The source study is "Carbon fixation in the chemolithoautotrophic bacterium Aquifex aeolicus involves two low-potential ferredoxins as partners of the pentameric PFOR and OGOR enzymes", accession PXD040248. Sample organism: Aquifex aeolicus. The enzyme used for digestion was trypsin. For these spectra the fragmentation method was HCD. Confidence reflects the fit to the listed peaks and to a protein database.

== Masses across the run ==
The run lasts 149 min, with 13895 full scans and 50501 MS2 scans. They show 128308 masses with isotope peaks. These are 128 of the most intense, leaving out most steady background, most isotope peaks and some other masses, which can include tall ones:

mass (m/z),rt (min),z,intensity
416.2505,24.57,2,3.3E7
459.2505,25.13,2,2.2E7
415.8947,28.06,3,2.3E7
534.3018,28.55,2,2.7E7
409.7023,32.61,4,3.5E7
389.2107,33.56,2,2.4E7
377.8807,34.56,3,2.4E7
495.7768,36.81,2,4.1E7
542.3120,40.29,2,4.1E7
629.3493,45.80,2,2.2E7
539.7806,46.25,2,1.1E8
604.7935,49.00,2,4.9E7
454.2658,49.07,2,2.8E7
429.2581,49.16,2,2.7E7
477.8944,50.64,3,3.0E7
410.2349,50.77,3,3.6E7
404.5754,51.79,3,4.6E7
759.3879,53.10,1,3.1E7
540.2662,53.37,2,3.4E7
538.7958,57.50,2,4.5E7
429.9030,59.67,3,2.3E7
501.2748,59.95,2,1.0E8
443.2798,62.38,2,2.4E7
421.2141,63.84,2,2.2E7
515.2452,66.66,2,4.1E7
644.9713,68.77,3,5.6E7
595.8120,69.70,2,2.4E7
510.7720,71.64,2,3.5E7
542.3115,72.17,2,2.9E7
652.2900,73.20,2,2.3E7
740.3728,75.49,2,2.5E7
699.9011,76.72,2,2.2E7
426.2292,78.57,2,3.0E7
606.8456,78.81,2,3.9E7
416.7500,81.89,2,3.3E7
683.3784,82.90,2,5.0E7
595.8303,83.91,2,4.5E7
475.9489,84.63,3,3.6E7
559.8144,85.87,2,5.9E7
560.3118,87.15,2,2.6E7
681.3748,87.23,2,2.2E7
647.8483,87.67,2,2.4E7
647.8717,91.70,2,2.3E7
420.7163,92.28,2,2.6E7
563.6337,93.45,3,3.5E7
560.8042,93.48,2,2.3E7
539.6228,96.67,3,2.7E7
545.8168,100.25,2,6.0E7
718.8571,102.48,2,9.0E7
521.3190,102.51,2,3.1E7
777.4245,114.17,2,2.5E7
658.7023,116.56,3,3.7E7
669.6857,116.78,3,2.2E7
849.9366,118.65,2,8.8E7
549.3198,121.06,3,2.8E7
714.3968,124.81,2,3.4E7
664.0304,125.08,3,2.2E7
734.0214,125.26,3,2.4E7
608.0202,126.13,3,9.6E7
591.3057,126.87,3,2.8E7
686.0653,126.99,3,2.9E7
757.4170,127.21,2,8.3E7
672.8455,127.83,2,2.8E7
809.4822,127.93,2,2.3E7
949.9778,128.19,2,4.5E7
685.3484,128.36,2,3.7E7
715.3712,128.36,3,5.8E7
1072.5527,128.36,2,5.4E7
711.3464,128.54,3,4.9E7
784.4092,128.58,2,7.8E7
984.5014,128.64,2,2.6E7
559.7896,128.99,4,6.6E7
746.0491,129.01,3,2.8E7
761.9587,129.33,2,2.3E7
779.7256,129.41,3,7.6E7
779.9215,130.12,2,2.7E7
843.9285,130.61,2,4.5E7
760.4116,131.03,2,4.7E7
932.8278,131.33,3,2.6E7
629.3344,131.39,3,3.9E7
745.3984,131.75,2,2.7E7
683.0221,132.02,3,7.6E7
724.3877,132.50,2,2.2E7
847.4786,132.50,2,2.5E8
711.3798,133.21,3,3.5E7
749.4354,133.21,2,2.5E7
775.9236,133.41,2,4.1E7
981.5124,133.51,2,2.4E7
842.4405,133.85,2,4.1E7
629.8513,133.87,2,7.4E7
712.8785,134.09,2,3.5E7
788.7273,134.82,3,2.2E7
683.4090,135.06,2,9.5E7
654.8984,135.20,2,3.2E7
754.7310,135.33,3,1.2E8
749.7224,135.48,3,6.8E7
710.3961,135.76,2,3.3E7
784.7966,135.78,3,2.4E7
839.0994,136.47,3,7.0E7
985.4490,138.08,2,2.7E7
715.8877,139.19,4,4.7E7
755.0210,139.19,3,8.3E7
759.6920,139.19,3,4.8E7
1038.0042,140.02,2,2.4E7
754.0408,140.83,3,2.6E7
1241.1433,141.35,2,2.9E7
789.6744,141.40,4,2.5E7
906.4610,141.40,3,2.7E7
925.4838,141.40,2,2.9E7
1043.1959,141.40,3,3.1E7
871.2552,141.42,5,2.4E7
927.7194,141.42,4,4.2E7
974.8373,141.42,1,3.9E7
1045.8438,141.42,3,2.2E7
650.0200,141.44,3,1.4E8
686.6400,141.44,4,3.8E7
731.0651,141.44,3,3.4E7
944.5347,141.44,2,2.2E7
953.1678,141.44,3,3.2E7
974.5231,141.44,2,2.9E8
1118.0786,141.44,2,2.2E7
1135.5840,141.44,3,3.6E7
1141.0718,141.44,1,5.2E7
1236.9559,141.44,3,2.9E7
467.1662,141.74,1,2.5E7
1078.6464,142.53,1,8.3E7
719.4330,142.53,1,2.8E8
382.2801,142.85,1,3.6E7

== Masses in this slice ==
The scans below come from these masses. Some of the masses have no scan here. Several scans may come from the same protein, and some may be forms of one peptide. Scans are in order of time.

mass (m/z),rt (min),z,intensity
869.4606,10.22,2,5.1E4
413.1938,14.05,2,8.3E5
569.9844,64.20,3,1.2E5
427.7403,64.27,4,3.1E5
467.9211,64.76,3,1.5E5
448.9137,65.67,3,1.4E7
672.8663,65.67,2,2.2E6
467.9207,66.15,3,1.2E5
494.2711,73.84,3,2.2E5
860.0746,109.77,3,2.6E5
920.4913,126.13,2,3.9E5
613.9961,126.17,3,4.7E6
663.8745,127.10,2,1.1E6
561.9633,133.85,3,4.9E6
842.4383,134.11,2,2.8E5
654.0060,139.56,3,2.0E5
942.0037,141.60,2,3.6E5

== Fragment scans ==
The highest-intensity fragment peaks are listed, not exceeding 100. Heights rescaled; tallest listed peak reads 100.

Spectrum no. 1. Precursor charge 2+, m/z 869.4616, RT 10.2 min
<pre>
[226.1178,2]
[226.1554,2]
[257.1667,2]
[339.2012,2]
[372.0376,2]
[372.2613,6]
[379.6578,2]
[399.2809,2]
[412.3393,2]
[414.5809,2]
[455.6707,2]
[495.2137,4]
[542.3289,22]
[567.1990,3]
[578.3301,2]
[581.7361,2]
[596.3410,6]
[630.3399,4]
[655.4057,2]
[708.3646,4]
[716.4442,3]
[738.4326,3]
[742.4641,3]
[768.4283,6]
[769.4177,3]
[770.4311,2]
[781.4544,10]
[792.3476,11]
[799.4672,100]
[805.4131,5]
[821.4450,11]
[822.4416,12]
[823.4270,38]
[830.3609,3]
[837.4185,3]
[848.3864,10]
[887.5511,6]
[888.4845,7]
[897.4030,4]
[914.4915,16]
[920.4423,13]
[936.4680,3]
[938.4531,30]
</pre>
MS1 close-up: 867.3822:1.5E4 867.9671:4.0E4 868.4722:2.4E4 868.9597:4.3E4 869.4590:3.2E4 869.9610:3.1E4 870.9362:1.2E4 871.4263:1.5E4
Annotated peaks: -
Likeliest peptide: no reliable match

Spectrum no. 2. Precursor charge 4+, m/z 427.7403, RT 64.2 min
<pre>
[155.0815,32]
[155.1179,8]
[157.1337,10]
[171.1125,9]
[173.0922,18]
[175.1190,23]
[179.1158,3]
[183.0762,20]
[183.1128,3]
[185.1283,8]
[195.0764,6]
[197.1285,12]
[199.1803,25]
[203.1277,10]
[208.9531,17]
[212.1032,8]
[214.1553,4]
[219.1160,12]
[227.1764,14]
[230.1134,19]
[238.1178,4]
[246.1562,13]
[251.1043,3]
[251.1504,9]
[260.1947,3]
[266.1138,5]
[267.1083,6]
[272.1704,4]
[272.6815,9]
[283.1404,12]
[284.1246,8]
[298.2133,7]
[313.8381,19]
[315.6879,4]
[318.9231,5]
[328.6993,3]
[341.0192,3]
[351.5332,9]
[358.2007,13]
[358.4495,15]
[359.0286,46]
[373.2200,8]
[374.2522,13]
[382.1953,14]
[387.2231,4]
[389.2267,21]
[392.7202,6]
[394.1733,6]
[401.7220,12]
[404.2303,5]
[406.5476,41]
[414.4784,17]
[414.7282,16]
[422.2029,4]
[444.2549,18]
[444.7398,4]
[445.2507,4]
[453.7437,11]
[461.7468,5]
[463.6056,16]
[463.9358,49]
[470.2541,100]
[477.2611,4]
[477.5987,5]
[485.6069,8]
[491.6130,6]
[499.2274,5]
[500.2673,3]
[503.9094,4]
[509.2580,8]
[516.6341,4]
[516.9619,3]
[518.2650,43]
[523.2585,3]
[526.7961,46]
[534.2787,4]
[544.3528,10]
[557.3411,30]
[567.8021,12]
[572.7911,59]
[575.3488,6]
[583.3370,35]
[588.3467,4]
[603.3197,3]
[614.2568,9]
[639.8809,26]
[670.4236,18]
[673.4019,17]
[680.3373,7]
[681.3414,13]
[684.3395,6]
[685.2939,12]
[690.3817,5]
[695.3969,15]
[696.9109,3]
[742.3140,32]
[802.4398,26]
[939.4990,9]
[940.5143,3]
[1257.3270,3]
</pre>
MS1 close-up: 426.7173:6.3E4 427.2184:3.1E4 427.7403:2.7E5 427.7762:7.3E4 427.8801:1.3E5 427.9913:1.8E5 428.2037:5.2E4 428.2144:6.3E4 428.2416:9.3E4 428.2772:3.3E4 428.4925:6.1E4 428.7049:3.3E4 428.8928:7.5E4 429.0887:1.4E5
Annotated peaks: 175.12 [y1] | 246.16 [y2] | 374.25 [y3] | 544.35 [y5] | 272.68 [y5++] | 673.40 [y6] | 802.44 [y7] | 401.72 [y7++] | 939.50 [y8] | 470.25 [y8++] | 313.84 [y8+++] | 526.80 [y9++] | 351.53 [y9+++] | 583.34 [y10++] | 389.23 [y10+++] | 639.88 [y11++] | 179.12 [y3-NH3++] | 392.72 [y7-H2O++] | 695.40 [y12-NH3++] | 183.08 [b2-H2O] | 284.12 [b3-H2O] | 173.09 [a2]
Likeliest peptide: EATQILIHEEGIKAR (0.99)
Source protein: Ferredoxin oxidoreductase alpha subunit (forA1, O67254)

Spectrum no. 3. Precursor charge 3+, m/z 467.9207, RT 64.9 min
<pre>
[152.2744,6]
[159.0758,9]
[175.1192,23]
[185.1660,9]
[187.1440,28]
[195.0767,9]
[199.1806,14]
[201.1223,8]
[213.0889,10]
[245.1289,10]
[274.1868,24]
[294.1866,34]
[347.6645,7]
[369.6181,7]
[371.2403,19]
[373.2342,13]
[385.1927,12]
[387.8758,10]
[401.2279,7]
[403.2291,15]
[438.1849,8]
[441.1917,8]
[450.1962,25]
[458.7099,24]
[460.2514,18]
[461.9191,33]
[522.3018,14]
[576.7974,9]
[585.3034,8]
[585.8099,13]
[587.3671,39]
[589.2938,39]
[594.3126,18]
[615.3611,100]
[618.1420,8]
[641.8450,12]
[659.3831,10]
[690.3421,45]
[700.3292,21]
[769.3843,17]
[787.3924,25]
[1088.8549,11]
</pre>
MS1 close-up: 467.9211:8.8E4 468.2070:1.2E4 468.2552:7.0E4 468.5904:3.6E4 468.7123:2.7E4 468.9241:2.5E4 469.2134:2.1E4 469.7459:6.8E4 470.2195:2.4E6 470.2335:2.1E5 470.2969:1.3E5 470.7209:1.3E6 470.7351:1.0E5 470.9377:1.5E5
Annotated peaks: 175.12 [y1] | 274.19 [y2] | 460.25 [y3] | 589.29 [y4] | 690.34 [y5] | 787.39 [y6] | 594.31 [y9++] | 371.24 [b3] | 615.36 [b5] | 769.38 [y6-H2O] | 385.19 [y6-H2O++] | 585.30 [y9-H2O++] | 641.85 [y10-H2O++] | 187.14 [a2] | 587.37 [a5] | 461.92 [p-H2O+++] | 245.13 [int(PF)] | 401.23 [int(RPF)]
Likeliest peptide: TLRPFPTEE(+57.02)VR (0.40) / TLRPFPTE(+57.02)EVR (0.35) / none of these (0.25)
The peaks do not settle the modification site.
Source protein: Ferredoxin oxidoreductase alpha subunit (forA1, O67254), if the peptide is right

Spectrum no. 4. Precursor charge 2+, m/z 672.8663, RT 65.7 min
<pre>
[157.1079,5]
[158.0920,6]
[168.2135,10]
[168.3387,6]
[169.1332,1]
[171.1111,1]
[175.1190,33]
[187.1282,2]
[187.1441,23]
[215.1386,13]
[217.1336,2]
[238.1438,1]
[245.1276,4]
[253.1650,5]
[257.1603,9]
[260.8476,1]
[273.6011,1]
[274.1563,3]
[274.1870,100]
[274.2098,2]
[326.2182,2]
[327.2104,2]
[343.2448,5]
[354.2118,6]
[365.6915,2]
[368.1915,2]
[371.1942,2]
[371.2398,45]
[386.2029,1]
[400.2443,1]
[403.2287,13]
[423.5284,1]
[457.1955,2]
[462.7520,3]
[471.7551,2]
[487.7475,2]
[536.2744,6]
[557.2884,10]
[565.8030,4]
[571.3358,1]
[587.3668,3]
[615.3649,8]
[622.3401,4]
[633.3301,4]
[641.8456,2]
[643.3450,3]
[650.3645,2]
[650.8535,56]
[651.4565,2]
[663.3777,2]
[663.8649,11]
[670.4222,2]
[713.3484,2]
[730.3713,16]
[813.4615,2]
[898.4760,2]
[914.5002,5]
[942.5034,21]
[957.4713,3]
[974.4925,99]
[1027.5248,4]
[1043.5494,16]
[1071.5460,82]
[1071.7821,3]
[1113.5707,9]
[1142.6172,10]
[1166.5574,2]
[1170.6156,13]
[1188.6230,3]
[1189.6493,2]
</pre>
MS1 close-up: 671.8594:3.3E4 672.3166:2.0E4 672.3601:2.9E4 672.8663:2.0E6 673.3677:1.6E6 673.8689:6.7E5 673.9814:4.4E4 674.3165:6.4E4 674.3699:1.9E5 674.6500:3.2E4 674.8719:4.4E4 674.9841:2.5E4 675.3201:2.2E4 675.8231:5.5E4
Annotated peaks: 175.12 [y1] | 274.19 [y2] | 403.23 [y3] | 730.37 [y6] | 365.69 [y6++] | 974.49 [y8] | 487.75 [y8++] | 565.80 [y9++] | 622.34 [y10++] | 215.14 [b2] | 371.24 [b3] | 615.36 [b5] | 813.46 [b7] | 942.50 [b8] | 471.76 [b8++] | 1071.55 [b9] | 536.27 [b9++] | 1170.62 [b10] | 157.11 [y1-H2O] | 158.09 [y1-NH3] | 257.16 [y2-NH3] | 386.20 [y3-NH3] | 713.35 [y6-NH3] | 957.47 [y8-NH3] | 1113.57 [y9-NH3] | 557.29 [y9-NH3++] | 354.21 [b3-NH3] | 462.75 [b8-H2O++] | 187.14 [a2] | 343.24 [a3] | 587.37 [a5] | 1043.55 [a9] | 1142.62 [a10] | 663.86 [p-H2O++] | 217.13 [int(PF-CO)] | 245.13 [int(PF)] | 457.20 [int(PTEE)]
Likeliest peptide: TLRPFPTEEVR (0.99)
Source protein: Ferredoxin oxidoreductase alpha subunit (forA1, O67254)

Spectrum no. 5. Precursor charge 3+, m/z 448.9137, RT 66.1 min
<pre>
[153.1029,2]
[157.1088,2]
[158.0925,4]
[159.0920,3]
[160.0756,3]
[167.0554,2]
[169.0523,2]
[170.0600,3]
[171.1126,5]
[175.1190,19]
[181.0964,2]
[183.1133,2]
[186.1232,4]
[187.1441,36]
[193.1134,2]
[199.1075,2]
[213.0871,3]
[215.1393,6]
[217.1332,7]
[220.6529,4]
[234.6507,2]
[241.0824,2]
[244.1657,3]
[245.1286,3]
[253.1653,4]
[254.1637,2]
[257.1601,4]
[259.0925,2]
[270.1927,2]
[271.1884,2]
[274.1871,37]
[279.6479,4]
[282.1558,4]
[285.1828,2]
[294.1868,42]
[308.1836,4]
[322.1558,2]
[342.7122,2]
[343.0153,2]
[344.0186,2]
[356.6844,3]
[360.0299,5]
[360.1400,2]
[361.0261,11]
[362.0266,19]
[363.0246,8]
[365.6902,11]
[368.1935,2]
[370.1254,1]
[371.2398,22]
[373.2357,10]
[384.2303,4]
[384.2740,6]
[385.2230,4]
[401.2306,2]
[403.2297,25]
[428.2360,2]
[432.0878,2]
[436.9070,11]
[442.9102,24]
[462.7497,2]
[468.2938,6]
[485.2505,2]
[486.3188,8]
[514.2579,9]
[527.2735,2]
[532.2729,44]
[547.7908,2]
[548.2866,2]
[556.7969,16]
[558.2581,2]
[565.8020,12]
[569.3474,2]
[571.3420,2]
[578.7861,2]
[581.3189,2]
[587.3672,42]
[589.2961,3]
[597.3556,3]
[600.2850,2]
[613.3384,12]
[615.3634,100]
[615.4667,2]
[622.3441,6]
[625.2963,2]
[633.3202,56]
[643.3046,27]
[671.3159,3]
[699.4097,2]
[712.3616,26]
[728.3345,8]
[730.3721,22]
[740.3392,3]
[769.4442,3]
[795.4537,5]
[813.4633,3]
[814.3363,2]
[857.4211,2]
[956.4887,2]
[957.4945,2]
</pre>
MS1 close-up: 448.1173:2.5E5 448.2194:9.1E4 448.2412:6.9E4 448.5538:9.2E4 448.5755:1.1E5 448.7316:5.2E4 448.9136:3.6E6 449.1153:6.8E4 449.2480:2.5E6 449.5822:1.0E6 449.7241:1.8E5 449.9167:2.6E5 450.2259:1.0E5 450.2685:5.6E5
Same neutral mass as scan 4, at another charge and at about the same time. Recurring here: that scan's b7, y1, y2, y3, y6, y6++, y9++ and y10++.
Annotated peaks: 175.12 [y1] | 274.19 [y2] | 403.23 [y3] | 532.27 [y4] | 633.32 [y5] | 730.37 [y6] | 365.69 [y6++] | 565.80 [y9++] | 622.34 [y10++] | 215.14 [b2] | 371.24 [b3] | 186.12 [b3++] | 468.29 [b4] | 234.65 [b4++] | 615.36 [b5] | 308.18 [b5++] | 813.46 [b7] | 157.11 [y1-H2O] | 158.09 [y1-NH3] | 257.16 [y2-NH3] | 385.22 [y3-H2O] | 193.11 [y3-H2O++] | 514.26 [y4-H2O] | 712.36 [y6-H2O] | 356.68 [y6-H2O++] | 956.49 [y8-H2O] | 556.80 [y9-H2O++] | 613.34 [y10-H2O++] | 597.36 [b5-H2O] | 795.45 [b7-H2O] | 462.75 [b8-H2O++] | 527.27 [b9-H2O++] | 187.14 [a2] | 587.37 [a5] | 442.91 [p-H2O+++] | 171.11 [int(PT-CO)] | 181.10 [int(PT-H2O)] | 199.11 [int(PT)] | 217.13 [int(PF-CO)] | 241.08 [int(EE-H2O)] | 245.13 [int(PF)] | 254.16 [int(RP)] | 259.09 [int(EE)] | 270.19 [int(LR)] | 360.14 [int(TEE)] | 401.23 [int(RPF)] | 957.49 [y8-H2O M+1]
Likeliest peptide: TLRPFPTEEVR (0.99)
Source protein: Ferredoxin oxidoreductase alpha subunit (forA1, O67254)

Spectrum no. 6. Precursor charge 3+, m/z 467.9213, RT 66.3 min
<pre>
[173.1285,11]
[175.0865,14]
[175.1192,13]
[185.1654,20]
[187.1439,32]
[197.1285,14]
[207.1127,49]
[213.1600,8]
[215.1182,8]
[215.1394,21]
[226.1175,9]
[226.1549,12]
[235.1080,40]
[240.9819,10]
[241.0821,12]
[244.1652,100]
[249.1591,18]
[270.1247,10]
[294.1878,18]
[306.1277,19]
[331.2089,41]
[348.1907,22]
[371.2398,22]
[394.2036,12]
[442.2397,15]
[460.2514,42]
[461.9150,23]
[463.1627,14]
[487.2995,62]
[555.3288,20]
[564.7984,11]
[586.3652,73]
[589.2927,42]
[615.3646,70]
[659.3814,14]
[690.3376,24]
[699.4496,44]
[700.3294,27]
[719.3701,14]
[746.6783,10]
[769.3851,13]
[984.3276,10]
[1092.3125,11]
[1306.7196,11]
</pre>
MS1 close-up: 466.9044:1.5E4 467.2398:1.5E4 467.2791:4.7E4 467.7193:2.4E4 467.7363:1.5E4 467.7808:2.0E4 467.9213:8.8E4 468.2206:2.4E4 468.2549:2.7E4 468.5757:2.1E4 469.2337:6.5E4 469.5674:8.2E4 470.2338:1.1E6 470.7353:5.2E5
Compared with scan 5, this peptide measures about 57.02 Da heavier. The peaks in common include that scan's b2, b3, b5 and y1. Shifted by that mass, divided by the ion's charge: scan 5's y3 to 460.25, y4 to 589.29, y5 to 690.34, y6++ to 394.20.
Annotated peaks: 175.12 [y1] | 460.25 [y3] | 589.29 [y4] | 690.34 [y5] | 394.20 [y6++] | 215.14 [b2] | 371.24 [b3] | 615.36 [b5] | 564.80 [b9++] | 442.24 [y3-H2O] | 769.39 [y6-H2O] | 197.13 [b2-H2O] | 348.19 [b6-NH3++] | 187.14 [a2] | 461.92 [p-H2O+++]
Likeliest peptide: TLRPFPTEE(+57.02)VR (0.55) / none of these (0.45)
Source protein: Ferredoxin oxidoreductase alpha subunit (forA1, O67254), if the peptide is right

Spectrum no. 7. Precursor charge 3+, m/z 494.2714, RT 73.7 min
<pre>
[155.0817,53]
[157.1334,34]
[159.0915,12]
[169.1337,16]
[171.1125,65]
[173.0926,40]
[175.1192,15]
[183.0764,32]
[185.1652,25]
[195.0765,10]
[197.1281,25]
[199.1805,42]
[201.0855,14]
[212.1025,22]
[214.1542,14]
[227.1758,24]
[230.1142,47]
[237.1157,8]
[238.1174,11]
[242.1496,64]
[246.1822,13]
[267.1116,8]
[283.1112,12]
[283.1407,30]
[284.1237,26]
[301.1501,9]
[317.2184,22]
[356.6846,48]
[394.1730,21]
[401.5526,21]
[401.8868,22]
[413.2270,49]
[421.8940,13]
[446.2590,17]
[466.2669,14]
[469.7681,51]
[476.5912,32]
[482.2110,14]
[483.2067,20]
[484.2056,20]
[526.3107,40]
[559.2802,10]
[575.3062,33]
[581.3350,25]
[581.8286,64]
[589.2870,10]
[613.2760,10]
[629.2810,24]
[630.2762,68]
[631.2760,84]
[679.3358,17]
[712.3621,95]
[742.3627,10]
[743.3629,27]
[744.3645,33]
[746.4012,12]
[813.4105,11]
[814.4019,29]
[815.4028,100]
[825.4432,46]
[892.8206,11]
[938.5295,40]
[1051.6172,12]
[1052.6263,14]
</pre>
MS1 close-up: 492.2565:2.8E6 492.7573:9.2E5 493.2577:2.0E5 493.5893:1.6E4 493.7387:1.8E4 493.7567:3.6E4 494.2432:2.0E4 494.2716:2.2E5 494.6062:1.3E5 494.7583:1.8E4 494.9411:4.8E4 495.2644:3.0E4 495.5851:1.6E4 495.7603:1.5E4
Against scan 2, the neutral mass is about 227.14 Da lighter. Shifted by that mass, divided by the ion's charge: scan 2's y5 to 317.22 (y3 here), y6 to 446.26 (y4 here), y7 to 575.31 (y5 here), y8 to 712.36 (y6 here), y8++ to 356.68 (y6++ here).
Annotated peaks: 317.22 [y3] | 446.26 [y4] | 575.31 [y5] | 712.36 [y6] | 356.68 [y6++] | 825.44 [y7] | 413.23 [y7++] | 938.53 [y8] | 469.77 [y8++] | 1051.62 [y9] | 526.31 [y9++] | 201.09 [b2] | 581.34 [y10-H2O++] | 581.83 [y10-NH3++] | 183.08 [b2-H2O] | 284.12 [b3-H2O] | 173.09 [a2] | 283.14 [int(ATQ-H2O)] | 301.15 [int(ATQ)] | 1052.63 [y9 M+1]
Likeliest peptide: EATQILIHEEGIK (0.99)
Source protein: Ferredoxin oxidoreductase alpha subunit (forA1, O67254)

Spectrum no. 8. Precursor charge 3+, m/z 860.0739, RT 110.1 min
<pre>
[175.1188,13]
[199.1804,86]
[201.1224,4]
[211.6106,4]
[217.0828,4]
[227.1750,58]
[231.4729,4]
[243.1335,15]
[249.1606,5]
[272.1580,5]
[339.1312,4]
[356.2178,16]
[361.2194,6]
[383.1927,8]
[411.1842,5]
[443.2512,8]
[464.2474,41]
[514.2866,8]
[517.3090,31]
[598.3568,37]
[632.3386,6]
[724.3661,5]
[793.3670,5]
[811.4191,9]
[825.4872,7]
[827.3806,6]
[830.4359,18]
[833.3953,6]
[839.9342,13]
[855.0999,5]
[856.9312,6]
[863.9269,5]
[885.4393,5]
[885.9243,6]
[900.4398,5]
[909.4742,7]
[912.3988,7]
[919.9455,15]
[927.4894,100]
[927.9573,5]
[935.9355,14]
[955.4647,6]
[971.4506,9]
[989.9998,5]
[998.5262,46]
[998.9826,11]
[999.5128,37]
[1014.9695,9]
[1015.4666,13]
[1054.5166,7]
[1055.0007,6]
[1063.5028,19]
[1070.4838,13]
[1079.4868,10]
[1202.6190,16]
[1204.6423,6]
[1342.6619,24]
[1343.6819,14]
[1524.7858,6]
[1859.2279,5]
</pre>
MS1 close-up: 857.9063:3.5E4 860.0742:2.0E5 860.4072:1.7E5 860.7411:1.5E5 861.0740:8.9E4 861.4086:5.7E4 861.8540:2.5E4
Annotated peaks: -
Likeliest peptide: not identified

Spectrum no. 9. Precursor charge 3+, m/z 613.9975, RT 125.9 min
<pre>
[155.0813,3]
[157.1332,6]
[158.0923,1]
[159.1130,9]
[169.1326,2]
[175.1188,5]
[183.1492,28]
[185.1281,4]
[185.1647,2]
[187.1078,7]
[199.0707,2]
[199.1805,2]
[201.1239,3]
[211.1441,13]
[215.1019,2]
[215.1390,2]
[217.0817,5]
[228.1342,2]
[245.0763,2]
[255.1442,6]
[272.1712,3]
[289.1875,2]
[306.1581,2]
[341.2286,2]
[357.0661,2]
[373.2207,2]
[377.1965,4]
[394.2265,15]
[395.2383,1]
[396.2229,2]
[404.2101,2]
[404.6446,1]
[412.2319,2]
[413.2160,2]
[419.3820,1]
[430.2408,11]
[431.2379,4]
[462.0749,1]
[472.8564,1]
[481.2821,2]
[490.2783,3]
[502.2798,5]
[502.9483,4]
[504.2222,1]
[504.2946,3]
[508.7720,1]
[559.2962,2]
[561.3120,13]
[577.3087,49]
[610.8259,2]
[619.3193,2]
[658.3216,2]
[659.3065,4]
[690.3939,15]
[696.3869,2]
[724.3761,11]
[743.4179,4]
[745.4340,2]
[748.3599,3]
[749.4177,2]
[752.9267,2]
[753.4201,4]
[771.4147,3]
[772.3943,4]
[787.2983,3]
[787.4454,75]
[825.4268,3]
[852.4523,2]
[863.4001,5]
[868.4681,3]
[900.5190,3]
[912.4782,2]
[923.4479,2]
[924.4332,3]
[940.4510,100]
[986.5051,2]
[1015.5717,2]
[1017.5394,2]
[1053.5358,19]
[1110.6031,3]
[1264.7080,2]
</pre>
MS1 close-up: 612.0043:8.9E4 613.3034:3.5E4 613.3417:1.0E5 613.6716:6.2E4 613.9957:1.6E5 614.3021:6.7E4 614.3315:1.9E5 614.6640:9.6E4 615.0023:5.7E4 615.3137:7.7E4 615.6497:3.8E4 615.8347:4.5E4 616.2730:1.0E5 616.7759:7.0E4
Annotated peaks: 175.12 [y1] | 272.17 [y2] | 373.22 [y3] | 430.24 [y4] | 577.31 [y5] | 690.39 [y6] | 787.45 [y7] | 394.23 [y7++] | 341.23 [b3] | 504.29 [b4] | 561.31 [b5] | 724.38 [b6] | 825.43 [b7] | 413.22 [b7++] | 940.45 [b8] | 1053.54 [b9] | 158.09 [y1-NH3] | 255.14 [y2-NH3] | 412.23 [y4-H2O] | 559.30 [y5-H2O] | 404.21 [b7-H2O++] | 696.39 [a6] | 157.13 [int(AL-CO)] | 183.15 [int(IP-CO)] | 185.13 [int(AL)] | 199.07 [int(TD-H2O)] | 211.14 [int(IP)] | 217.08 [int(TD)]
Likeliest peptide: RALYGYTDIPIFGTPR (0.99)
Source protein: Ferredoxin oxidoreductase alpha subunit (forA1, O67254)

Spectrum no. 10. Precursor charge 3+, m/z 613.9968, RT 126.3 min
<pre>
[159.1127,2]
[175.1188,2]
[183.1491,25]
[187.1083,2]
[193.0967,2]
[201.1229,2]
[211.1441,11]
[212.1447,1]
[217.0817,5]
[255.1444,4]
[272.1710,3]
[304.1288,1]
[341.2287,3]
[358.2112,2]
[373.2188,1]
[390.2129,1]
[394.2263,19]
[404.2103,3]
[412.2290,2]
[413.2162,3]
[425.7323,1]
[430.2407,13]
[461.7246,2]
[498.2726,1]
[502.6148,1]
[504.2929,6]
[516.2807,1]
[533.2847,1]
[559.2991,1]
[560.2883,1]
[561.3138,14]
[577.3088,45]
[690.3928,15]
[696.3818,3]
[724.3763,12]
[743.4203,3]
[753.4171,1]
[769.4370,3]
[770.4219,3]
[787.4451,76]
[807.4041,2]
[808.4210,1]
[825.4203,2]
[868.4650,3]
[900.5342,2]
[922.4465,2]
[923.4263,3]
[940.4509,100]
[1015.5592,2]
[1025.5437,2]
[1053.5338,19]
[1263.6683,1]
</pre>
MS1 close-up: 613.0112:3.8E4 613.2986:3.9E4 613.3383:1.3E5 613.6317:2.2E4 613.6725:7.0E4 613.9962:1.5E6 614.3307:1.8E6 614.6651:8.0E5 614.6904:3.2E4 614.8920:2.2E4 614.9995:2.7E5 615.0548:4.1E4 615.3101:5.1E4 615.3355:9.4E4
Same precursor as scan 9 and at about the same time. The peaks in common include that scan's y1, y2, y3, y4, y5, y6, y7 and y7++.
Annotated peaks: 175.12 [y1] | 272.17 [y2] | 373.22 [y3] | 430.24 [y4] | 577.31 [y5] | 690.39 [y6] | 787.45 [y7] | 394.23 [y7++] | 900.53 [y8] | 1015.56 [y9] | 341.23 [b3] | 504.29 [b4] | 561.31 [b5] | 724.38 [b6] | 825.42 [b7] | 413.22 [b7++] | 940.45 [b8] | 1053.53 [b9] | 1263.67 [b11] | 255.14 [y2-NH3] | 412.23 [y4-H2O] | 559.30 [y5-H2O] | 769.44 [y7-H2O] | 770.42 [y7-NH3] | 404.21 [b7-H2O++] | 922.45 [b8-H2O] | 923.43 [b8-NH3] | 461.72 [b8-H2O++] | 696.38 [a6] | 1025.54 [a9] | 183.15 [int(IP-CO)] | 211.14 [int(IP)] | 217.08 [int(TD)] | 358.21 [int(PIF)] | 516.28 [int(PIFGT)]
Likeliest peptide: RALYGYTDIPIFGTPR (0.99)
Source protein: Ferredoxin oxidoreductase alpha subunit (forA1, O67254)

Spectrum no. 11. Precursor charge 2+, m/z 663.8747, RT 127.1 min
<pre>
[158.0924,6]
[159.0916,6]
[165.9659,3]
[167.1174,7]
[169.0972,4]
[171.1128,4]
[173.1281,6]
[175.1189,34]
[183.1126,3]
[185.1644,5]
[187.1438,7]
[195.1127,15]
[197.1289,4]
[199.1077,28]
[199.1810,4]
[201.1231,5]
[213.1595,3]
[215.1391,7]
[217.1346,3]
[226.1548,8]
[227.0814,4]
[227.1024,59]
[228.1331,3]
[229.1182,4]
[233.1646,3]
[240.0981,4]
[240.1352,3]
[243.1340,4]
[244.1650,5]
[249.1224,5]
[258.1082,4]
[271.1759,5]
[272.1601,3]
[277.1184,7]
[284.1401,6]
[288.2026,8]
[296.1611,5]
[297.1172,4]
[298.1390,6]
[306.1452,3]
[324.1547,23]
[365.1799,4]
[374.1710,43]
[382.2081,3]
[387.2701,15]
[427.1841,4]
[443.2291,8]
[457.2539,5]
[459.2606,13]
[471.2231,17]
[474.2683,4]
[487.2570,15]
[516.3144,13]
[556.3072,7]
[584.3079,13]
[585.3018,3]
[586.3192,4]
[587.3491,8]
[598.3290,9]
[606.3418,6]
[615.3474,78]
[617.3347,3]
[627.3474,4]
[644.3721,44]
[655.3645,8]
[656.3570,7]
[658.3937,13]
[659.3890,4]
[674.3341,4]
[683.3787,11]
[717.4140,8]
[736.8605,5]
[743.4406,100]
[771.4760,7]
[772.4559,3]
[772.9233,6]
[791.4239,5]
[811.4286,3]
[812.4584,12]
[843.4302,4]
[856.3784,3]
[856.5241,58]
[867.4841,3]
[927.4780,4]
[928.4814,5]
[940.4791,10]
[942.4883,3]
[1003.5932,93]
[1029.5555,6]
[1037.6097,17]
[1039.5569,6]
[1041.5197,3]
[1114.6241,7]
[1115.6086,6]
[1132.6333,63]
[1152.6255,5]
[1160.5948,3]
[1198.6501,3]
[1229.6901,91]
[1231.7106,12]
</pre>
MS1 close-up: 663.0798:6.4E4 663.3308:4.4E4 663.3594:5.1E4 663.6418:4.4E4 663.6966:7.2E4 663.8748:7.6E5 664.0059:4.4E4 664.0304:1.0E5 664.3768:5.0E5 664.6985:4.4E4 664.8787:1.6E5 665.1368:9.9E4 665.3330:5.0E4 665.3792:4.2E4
Annotated peaks: 175.12 [y1] | 288.20 [y2] | 387.27 [y3] | 516.31 [y4] | 644.37 [y5] | 743.44 [y6] | 856.52 [y7] | 1003.59 [y8] | 1132.63 [y9] | 1229.69 [y10] | 615.35 [y10++] | 195.11 [b2] | 324.15 [b3] | 471.22 [b4] | 584.31 [b5] | 683.38 [b6] | 811.43 [b7] | 940.48 [b8] | 1152.63 [b10] | 158.09 [y1-NH3] | 271.18 [y2-NH3] | 627.35 [y5-NH3] | 1114.62 [y9-H2O] | 1115.61 [y9-NH3] | 606.34 [y10-H2O++] | 306.15 [b3-H2O] | 167.12 [a2] | 296.16 [a3] | 443.23 [a4] | 655.36 [p-NH3++] | 185.16 [int(IV-CO)] | 199.11 [int(PE-CO)] | 201.12 [int(EV-CO)] | 213.16 [int(IV)] | 227.10 [int(PE)] | 228.13 [int(VQ)] | 229.12 [int(EV)] | 240.10 [int(QE-H2O)] | 249.12 [int(EF-CO)] | 258.11 [int(QE)] | 277.12 [int(EF)] | 374.17 [int(PEF)] | 487.26 [int(PEFI)] | 586.32 [int(PEFIV)]
Likeliest peptide: PPEFIVQEVLR (0.99)
Source protein: Ferredoxin oxidoreductase alpha subunit (forA1, O67254)

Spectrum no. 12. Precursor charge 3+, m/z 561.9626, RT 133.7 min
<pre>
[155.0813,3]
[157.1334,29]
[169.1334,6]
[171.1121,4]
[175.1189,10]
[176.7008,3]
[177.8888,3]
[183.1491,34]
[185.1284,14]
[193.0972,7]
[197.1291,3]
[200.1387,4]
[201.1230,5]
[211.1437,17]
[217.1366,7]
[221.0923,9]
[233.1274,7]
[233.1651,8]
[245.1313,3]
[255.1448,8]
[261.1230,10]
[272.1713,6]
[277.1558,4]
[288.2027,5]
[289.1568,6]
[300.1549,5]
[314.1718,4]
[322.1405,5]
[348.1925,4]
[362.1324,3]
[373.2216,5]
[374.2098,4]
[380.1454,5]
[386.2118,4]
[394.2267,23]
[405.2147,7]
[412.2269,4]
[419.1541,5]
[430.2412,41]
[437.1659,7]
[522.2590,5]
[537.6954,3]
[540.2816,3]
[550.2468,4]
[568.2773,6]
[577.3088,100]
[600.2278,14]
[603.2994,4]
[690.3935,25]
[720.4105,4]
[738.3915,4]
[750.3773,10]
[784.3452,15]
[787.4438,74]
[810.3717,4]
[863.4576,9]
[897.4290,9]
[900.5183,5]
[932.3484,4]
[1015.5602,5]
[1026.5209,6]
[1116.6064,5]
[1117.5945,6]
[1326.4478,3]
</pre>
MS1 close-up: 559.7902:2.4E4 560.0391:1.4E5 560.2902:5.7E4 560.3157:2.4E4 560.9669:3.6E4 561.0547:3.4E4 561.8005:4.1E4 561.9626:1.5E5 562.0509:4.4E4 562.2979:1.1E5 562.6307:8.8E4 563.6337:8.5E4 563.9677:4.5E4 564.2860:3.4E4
Relative to scan 10, this peptide measures about 156.10 Da lighter. Shared peaks include scan 10's y3, y4, y5, y6, y7, y7++, y8 and y9. Shifted by that mass: scan 10's b3 to 185.13 (b2 here), b4 to 348.19 (b3 here), b5 to 405.21 (b4 here), b6 to 568.28 (b5 here), b8 to 784.35 (b7 here).
Annotated peaks: 175.12 [y1] | 272.17 [y2] | 373.22 [y3] | 430.24 [y4] | 577.31 [y5] | 289.16 [y5++] | 690.39 [y6] | 787.44 [y7] | 394.23 [y7++] | 900.52 [y8] | 1015.56 [y9] | 1116.61 [y10] | 750.38 [y13++] | 185.13 [b2] | 348.19 [b3] | 405.21 [b4] | 568.28 [b5] | 784.35 [b7] | 897.43 [b8] | 255.14 [y2-NH3] | 412.23 [y4-H2O] | 157.13 [a2] | 540.28 [a5] | 183.15 [int(IP-CO)] | 193.10 [int(YG-CO)] | 211.14 [int(IP)] | 221.09 [int(YG)] | 277.16 [int(LY)] | 322.14 [int(GYT)] | 362.13 [int(YTD-H2O)] | 380.15 [int(YTD)] | 437.17 [int(GYTD)]
Likeliest peptide: ALYGYTDIPIFGTPR (0.99)
Source protein: Ferredoxin oxidoreductase alpha subunit (forA1, O67254)

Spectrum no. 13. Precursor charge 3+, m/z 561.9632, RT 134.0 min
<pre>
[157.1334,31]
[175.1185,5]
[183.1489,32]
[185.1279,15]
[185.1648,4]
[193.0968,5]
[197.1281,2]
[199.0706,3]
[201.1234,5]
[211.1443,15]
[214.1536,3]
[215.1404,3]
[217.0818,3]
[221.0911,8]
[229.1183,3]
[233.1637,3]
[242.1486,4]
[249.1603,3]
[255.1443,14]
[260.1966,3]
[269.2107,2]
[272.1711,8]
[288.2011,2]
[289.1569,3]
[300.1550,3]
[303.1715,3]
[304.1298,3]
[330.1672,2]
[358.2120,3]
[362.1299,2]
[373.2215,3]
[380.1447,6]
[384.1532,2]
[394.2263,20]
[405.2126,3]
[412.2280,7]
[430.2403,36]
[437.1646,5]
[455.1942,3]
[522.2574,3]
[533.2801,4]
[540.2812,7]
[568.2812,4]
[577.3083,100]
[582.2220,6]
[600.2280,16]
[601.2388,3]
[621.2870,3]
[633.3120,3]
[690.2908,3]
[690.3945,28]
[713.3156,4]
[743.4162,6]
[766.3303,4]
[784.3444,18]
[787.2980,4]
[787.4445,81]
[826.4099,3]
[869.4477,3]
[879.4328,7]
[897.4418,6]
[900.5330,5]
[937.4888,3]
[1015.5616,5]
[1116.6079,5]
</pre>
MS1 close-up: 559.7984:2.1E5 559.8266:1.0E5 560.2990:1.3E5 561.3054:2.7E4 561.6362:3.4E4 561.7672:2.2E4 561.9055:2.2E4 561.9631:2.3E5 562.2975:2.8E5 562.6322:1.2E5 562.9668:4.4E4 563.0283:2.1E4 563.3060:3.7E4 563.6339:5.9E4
Same precursor as scan 12 and at about the same time. The peaks in common include scan 12's y5, y5++, y6, y7, y7++, y8, y9 and y10.
Annotated peaks: 175.12 [y1] | 272.17 [y2] | 373.22 [y3] | 430.24 [y4] | 577.31 [y5] | 289.16 [y5++] | 690.39 [y6] | 787.44 [y7] | 394.23 [y7++] | 900.53 [y8] | 1015.56 [y9] | 1116.61 [y10] | 185.13 [b2] | 405.21 [b4] | 568.28 [b5] | 784.34 [b7] | 897.44 [b8] | 255.14 [y2-NH3] | 412.23 [y4-H2O] | 766.33 [b7-H2O] | 879.43 [b8-H2O] | 157.13 [a2] | 540.28 [a5] | 183.15 [int(IP-CO)] | 193.10 [int(YG-CO)] | 199.07 [int(TD-H2O)] | 201.12 [int(DI-CO)] | 211.14 [int(IP)] | 217.08 [int(TD)] | 221.09 [int(YG)] | 229.12 [int(DI)] | 330.17 [int(TDI)] | 358.21 [int(PIF)] | 380.14 [int(YTD)] | 384.15 [int(YGY)] | 437.16 [int(GYTD)]
Likeliest peptide: ALYGYTDIPIFGTPR (0.99)
Source protein: Ferredoxin oxidoreductase alpha subunit (forA1, O67254)

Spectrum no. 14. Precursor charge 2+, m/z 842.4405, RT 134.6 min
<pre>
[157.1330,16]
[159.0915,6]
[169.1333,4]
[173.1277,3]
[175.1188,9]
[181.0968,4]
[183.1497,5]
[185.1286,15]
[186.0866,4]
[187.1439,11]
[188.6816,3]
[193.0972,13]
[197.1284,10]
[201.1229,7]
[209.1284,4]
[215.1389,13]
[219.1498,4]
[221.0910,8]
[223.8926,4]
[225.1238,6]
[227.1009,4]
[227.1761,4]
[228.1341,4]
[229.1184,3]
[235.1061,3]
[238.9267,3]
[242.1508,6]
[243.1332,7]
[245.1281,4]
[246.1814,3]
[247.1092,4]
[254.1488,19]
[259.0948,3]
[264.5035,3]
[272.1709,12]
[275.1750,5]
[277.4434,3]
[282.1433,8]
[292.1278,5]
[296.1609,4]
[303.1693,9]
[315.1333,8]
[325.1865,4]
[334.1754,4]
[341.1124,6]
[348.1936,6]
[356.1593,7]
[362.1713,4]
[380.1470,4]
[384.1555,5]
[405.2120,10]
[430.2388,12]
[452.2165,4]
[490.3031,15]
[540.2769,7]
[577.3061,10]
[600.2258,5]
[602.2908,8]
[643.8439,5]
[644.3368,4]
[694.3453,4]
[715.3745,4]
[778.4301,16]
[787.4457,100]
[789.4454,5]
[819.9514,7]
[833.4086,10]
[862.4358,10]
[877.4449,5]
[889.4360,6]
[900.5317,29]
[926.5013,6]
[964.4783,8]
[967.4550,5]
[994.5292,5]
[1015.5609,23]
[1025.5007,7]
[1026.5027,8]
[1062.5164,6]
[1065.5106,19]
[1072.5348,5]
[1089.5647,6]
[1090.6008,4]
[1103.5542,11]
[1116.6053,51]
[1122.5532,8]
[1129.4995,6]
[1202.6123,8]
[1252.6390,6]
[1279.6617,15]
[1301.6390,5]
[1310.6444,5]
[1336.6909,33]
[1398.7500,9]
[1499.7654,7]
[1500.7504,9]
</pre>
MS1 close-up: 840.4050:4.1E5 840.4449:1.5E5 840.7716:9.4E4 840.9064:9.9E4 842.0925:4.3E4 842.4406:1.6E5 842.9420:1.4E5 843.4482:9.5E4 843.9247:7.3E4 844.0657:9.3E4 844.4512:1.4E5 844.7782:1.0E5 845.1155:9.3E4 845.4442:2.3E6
The same neutral mass as scan 12, at another charge. Shared peaks include that scan's y1, y2, y4, y5, y7, y8, y9 and y10.
Annotated peaks: 175.12 [y1] | 272.17 [y2] | 430.24 [y4] | 577.31 [y5] | 787.45 [y7] | 900.53 [y8] | 1015.56 [y9] | 1116.61 [y10] | 1279.66 [y11] | 1336.69 [y12] | 1499.77 [y13] | 185.13 [b2] | 348.19 [b3] | 405.21 [b4] | 1089.56 [b10-H2O] | 157.13 [a2] | 193.10 [int(YG-CO)] | 201.12 [int(DI-CO)] | 221.09 [int(YG)] | 229.12 [int(DI)] | 334.18 [int(LYG)] | 380.15 [int(YTD)] | 384.16 [int(YGY)]
Likeliest peptide: ALYGYTDIPIFGTPR (0.99)
Source protein: Ferredoxin oxidoreductase alpha subunit (forA1, O67254)

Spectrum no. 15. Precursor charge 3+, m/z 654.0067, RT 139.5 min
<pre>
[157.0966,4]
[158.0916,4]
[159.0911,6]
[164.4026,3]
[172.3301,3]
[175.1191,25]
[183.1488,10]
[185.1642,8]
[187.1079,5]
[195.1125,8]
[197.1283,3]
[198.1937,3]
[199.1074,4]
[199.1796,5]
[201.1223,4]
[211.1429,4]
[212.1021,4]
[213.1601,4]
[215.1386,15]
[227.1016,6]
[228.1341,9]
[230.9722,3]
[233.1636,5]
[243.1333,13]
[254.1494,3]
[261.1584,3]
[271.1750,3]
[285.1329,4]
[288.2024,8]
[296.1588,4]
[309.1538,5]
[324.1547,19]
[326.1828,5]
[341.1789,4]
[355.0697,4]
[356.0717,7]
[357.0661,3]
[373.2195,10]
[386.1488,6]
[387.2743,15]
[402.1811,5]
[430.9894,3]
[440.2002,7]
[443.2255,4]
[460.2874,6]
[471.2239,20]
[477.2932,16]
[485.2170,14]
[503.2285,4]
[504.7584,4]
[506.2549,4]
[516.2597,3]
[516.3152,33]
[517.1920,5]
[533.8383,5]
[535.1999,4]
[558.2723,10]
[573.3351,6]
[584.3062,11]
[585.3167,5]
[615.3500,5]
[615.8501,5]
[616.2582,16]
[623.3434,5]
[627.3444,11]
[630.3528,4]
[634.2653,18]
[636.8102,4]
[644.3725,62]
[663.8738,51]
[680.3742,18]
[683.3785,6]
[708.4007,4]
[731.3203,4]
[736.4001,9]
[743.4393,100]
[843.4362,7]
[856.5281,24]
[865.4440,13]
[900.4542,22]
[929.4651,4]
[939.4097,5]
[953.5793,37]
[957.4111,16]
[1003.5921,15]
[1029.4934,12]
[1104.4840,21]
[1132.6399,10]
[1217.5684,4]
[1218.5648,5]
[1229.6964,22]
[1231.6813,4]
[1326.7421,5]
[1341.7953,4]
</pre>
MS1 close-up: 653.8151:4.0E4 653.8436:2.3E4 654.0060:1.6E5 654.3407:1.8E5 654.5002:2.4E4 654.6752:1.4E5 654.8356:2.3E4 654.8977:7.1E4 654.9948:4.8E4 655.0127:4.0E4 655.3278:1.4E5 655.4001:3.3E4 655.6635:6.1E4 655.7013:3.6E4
Relative to scan 11, the neutral mass is about 633.26 Da heavier. Recurring here: scan 11's y4, y5, y6, y7, y8, y9, y10 and y10++. Shifted by that mass: that scan's b3 to 957.41 (b10 here), b4 to 1104.48 (b11 here), b5 to 1217.57 (b12 here).
Annotated peaks: 175.12 [y1] | 288.20 [y2] | 387.27 [y3] | 516.32 [y4] | 644.37 [y5] | 743.44 [y6] | 856.53 [y7] | 1003.59 [y8] | 1132.64 [y9] | 1229.70 [y10] | 615.35 [y10++] | 1326.74 [y11] | 663.87 [y11++] | 157.10 [b2] | 402.18 [b5] | 503.23 [b6] | 634.27 [b7] | 731.32 [b8] | 957.41 [b10] | 1104.48 [b11] | 1217.57 [b12] | 158.09 [y1-NH3] | 271.18 [y2-NH3] | 627.34 [y5-NH3] | 865.44 [y15-NH3++] | 485.22 [b6-H2O] | 616.26 [b7-H2O] | 939.41 [b10-H2O] | 185.16 [int(IV-CO)] | 195.11 [int(PP)] | 199.11 [int(PE-CO)] | 213.16 [int(IV)] | 227.10 [int(PE)] | 228.13 [int(VQ)] | 233.16 [int(FI-CO)] | 261.16 [int(FI)] | 324.15 [int(PPE)] | 471.22 [int(PPEF)] | 584.31 [int(PPEFI)] | 683.38 [int(PPEFIV)] | 615.85 [y10++ M+1] | 1218.56 [b12 M+1]
Likeliest peptide: VGGGMTMPPEFIVQEVLR (0.99)
Source protein: Ferredoxin oxidoreductase alpha subunit (forA1, O67254)
Apparently also in the isolation window: NNQFLGFLEGYGYSVVR/3 at m/z 655.00, with 460.29 [y4] | 680.37 [y6] | 843.44 [y7] | 900.45 [y8] | 1029.49 [y9]

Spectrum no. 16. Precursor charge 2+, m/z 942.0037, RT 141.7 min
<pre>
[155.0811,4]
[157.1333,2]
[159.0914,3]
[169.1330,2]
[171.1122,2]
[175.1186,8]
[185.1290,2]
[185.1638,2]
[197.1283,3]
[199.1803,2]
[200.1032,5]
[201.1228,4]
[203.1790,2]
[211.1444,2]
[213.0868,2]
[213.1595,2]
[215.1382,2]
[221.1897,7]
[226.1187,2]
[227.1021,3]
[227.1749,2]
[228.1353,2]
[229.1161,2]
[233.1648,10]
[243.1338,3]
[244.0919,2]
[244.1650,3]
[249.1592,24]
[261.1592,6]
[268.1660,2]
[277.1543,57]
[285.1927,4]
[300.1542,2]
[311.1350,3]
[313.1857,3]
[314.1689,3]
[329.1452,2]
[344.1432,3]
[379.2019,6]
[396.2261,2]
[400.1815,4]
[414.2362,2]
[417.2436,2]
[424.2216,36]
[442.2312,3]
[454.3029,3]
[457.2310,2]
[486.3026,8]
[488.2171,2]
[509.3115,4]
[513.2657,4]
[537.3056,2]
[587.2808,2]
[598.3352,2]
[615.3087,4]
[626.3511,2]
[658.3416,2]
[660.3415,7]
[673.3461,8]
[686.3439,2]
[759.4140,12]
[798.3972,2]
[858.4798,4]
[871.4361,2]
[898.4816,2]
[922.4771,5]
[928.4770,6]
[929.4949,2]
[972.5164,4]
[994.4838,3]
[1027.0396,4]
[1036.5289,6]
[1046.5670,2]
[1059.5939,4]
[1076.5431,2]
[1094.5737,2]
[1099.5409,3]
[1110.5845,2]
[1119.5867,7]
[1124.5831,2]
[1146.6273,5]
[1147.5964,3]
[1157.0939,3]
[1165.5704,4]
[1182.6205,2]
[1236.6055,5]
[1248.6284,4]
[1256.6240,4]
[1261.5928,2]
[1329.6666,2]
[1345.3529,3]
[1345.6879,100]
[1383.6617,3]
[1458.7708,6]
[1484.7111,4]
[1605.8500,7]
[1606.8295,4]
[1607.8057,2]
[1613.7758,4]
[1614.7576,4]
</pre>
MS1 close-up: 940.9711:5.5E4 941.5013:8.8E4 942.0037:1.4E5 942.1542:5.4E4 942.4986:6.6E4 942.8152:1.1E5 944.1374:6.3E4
Annotated peaks: 175.12 [y1] | 417.24 [y3] | 660.34 [y5] | 759.41 [y6] | 858.48 [y7] | 972.52 [y8] | 1119.59 [y9] | 1248.63 [y10] | 1345.69 [y11] | 673.35 [y11++] | 1458.77 [y12] | 1605.85 [y13] | 277.15 [b2] | 424.22 [b3] | 537.31 [b4] | 249.16 [a2] | 396.23 [a3] | 509.31 [a4] | 211.14 [int(IP)] | 215.14 [int(LE-CO)] | 227.10 [int(PE)] | 233.16 [int(IF-CO)] | 243.13 [int(LE)] | 261.16 [int(IF)] | 313.19 [int(NVV)] | 587.28 [int(PEFNV)] | 686.34 [int(PEFNVV)] | 159.09 [immonium W]
Likeliest peptide: YIFIPEFNVVGWLER with an M+1 precursor (0.99)
Source protein: Ferredoxin oxidoreductase alpha subunit (forA1, O67254)

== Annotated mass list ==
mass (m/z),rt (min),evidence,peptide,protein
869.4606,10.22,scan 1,unassigned,-
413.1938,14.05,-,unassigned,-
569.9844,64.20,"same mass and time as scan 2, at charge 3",EATQILIHEEGIKAR,forA1
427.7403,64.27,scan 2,EATQILIHEEGIKAR,forA1
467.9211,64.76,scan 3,TLRPFPTEE(+57.02)VR (only a guess),"forA1, if the peptide is right"
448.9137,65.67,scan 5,TLRPFPTEEVR,forA1
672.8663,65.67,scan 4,TLRPFPTEEVR,forA1
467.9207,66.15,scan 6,TLRPFPTEE(+57.02)VR (uncertain),"forA1, if the peptide is right"
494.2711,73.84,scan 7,EATQILIHEEGIK,forA1
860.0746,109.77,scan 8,unassigned,-
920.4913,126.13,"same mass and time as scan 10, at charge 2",RALYGYTDIPIFGTPR,forA1
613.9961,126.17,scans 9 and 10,RALYGYTDIPIFGTPR,forA1
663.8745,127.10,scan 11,PPEFIVQEVLR,forA1
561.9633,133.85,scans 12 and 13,ALYGYTDIPIFGTPR,forA1
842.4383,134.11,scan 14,ALYGYTDIPIFGTPR,forA1
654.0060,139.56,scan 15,VGGGMTMPPEFIVQEVLR,forA1
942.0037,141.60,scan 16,YIFIPEFNVVGWLER with an M+1 precursor,forA1

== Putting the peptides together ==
- Scans 2, 4, 5, 7, 9, 10, 11, 12, 13, 14, 15 and 16: 8 peptides of Ferredoxin oxidoreductase alpha subunit (forA1, O67254). These scans cover residues 305-319, 325-335, 343-357 and 361-394 of its 404 residues. Scans 3 and 6 may belong here too.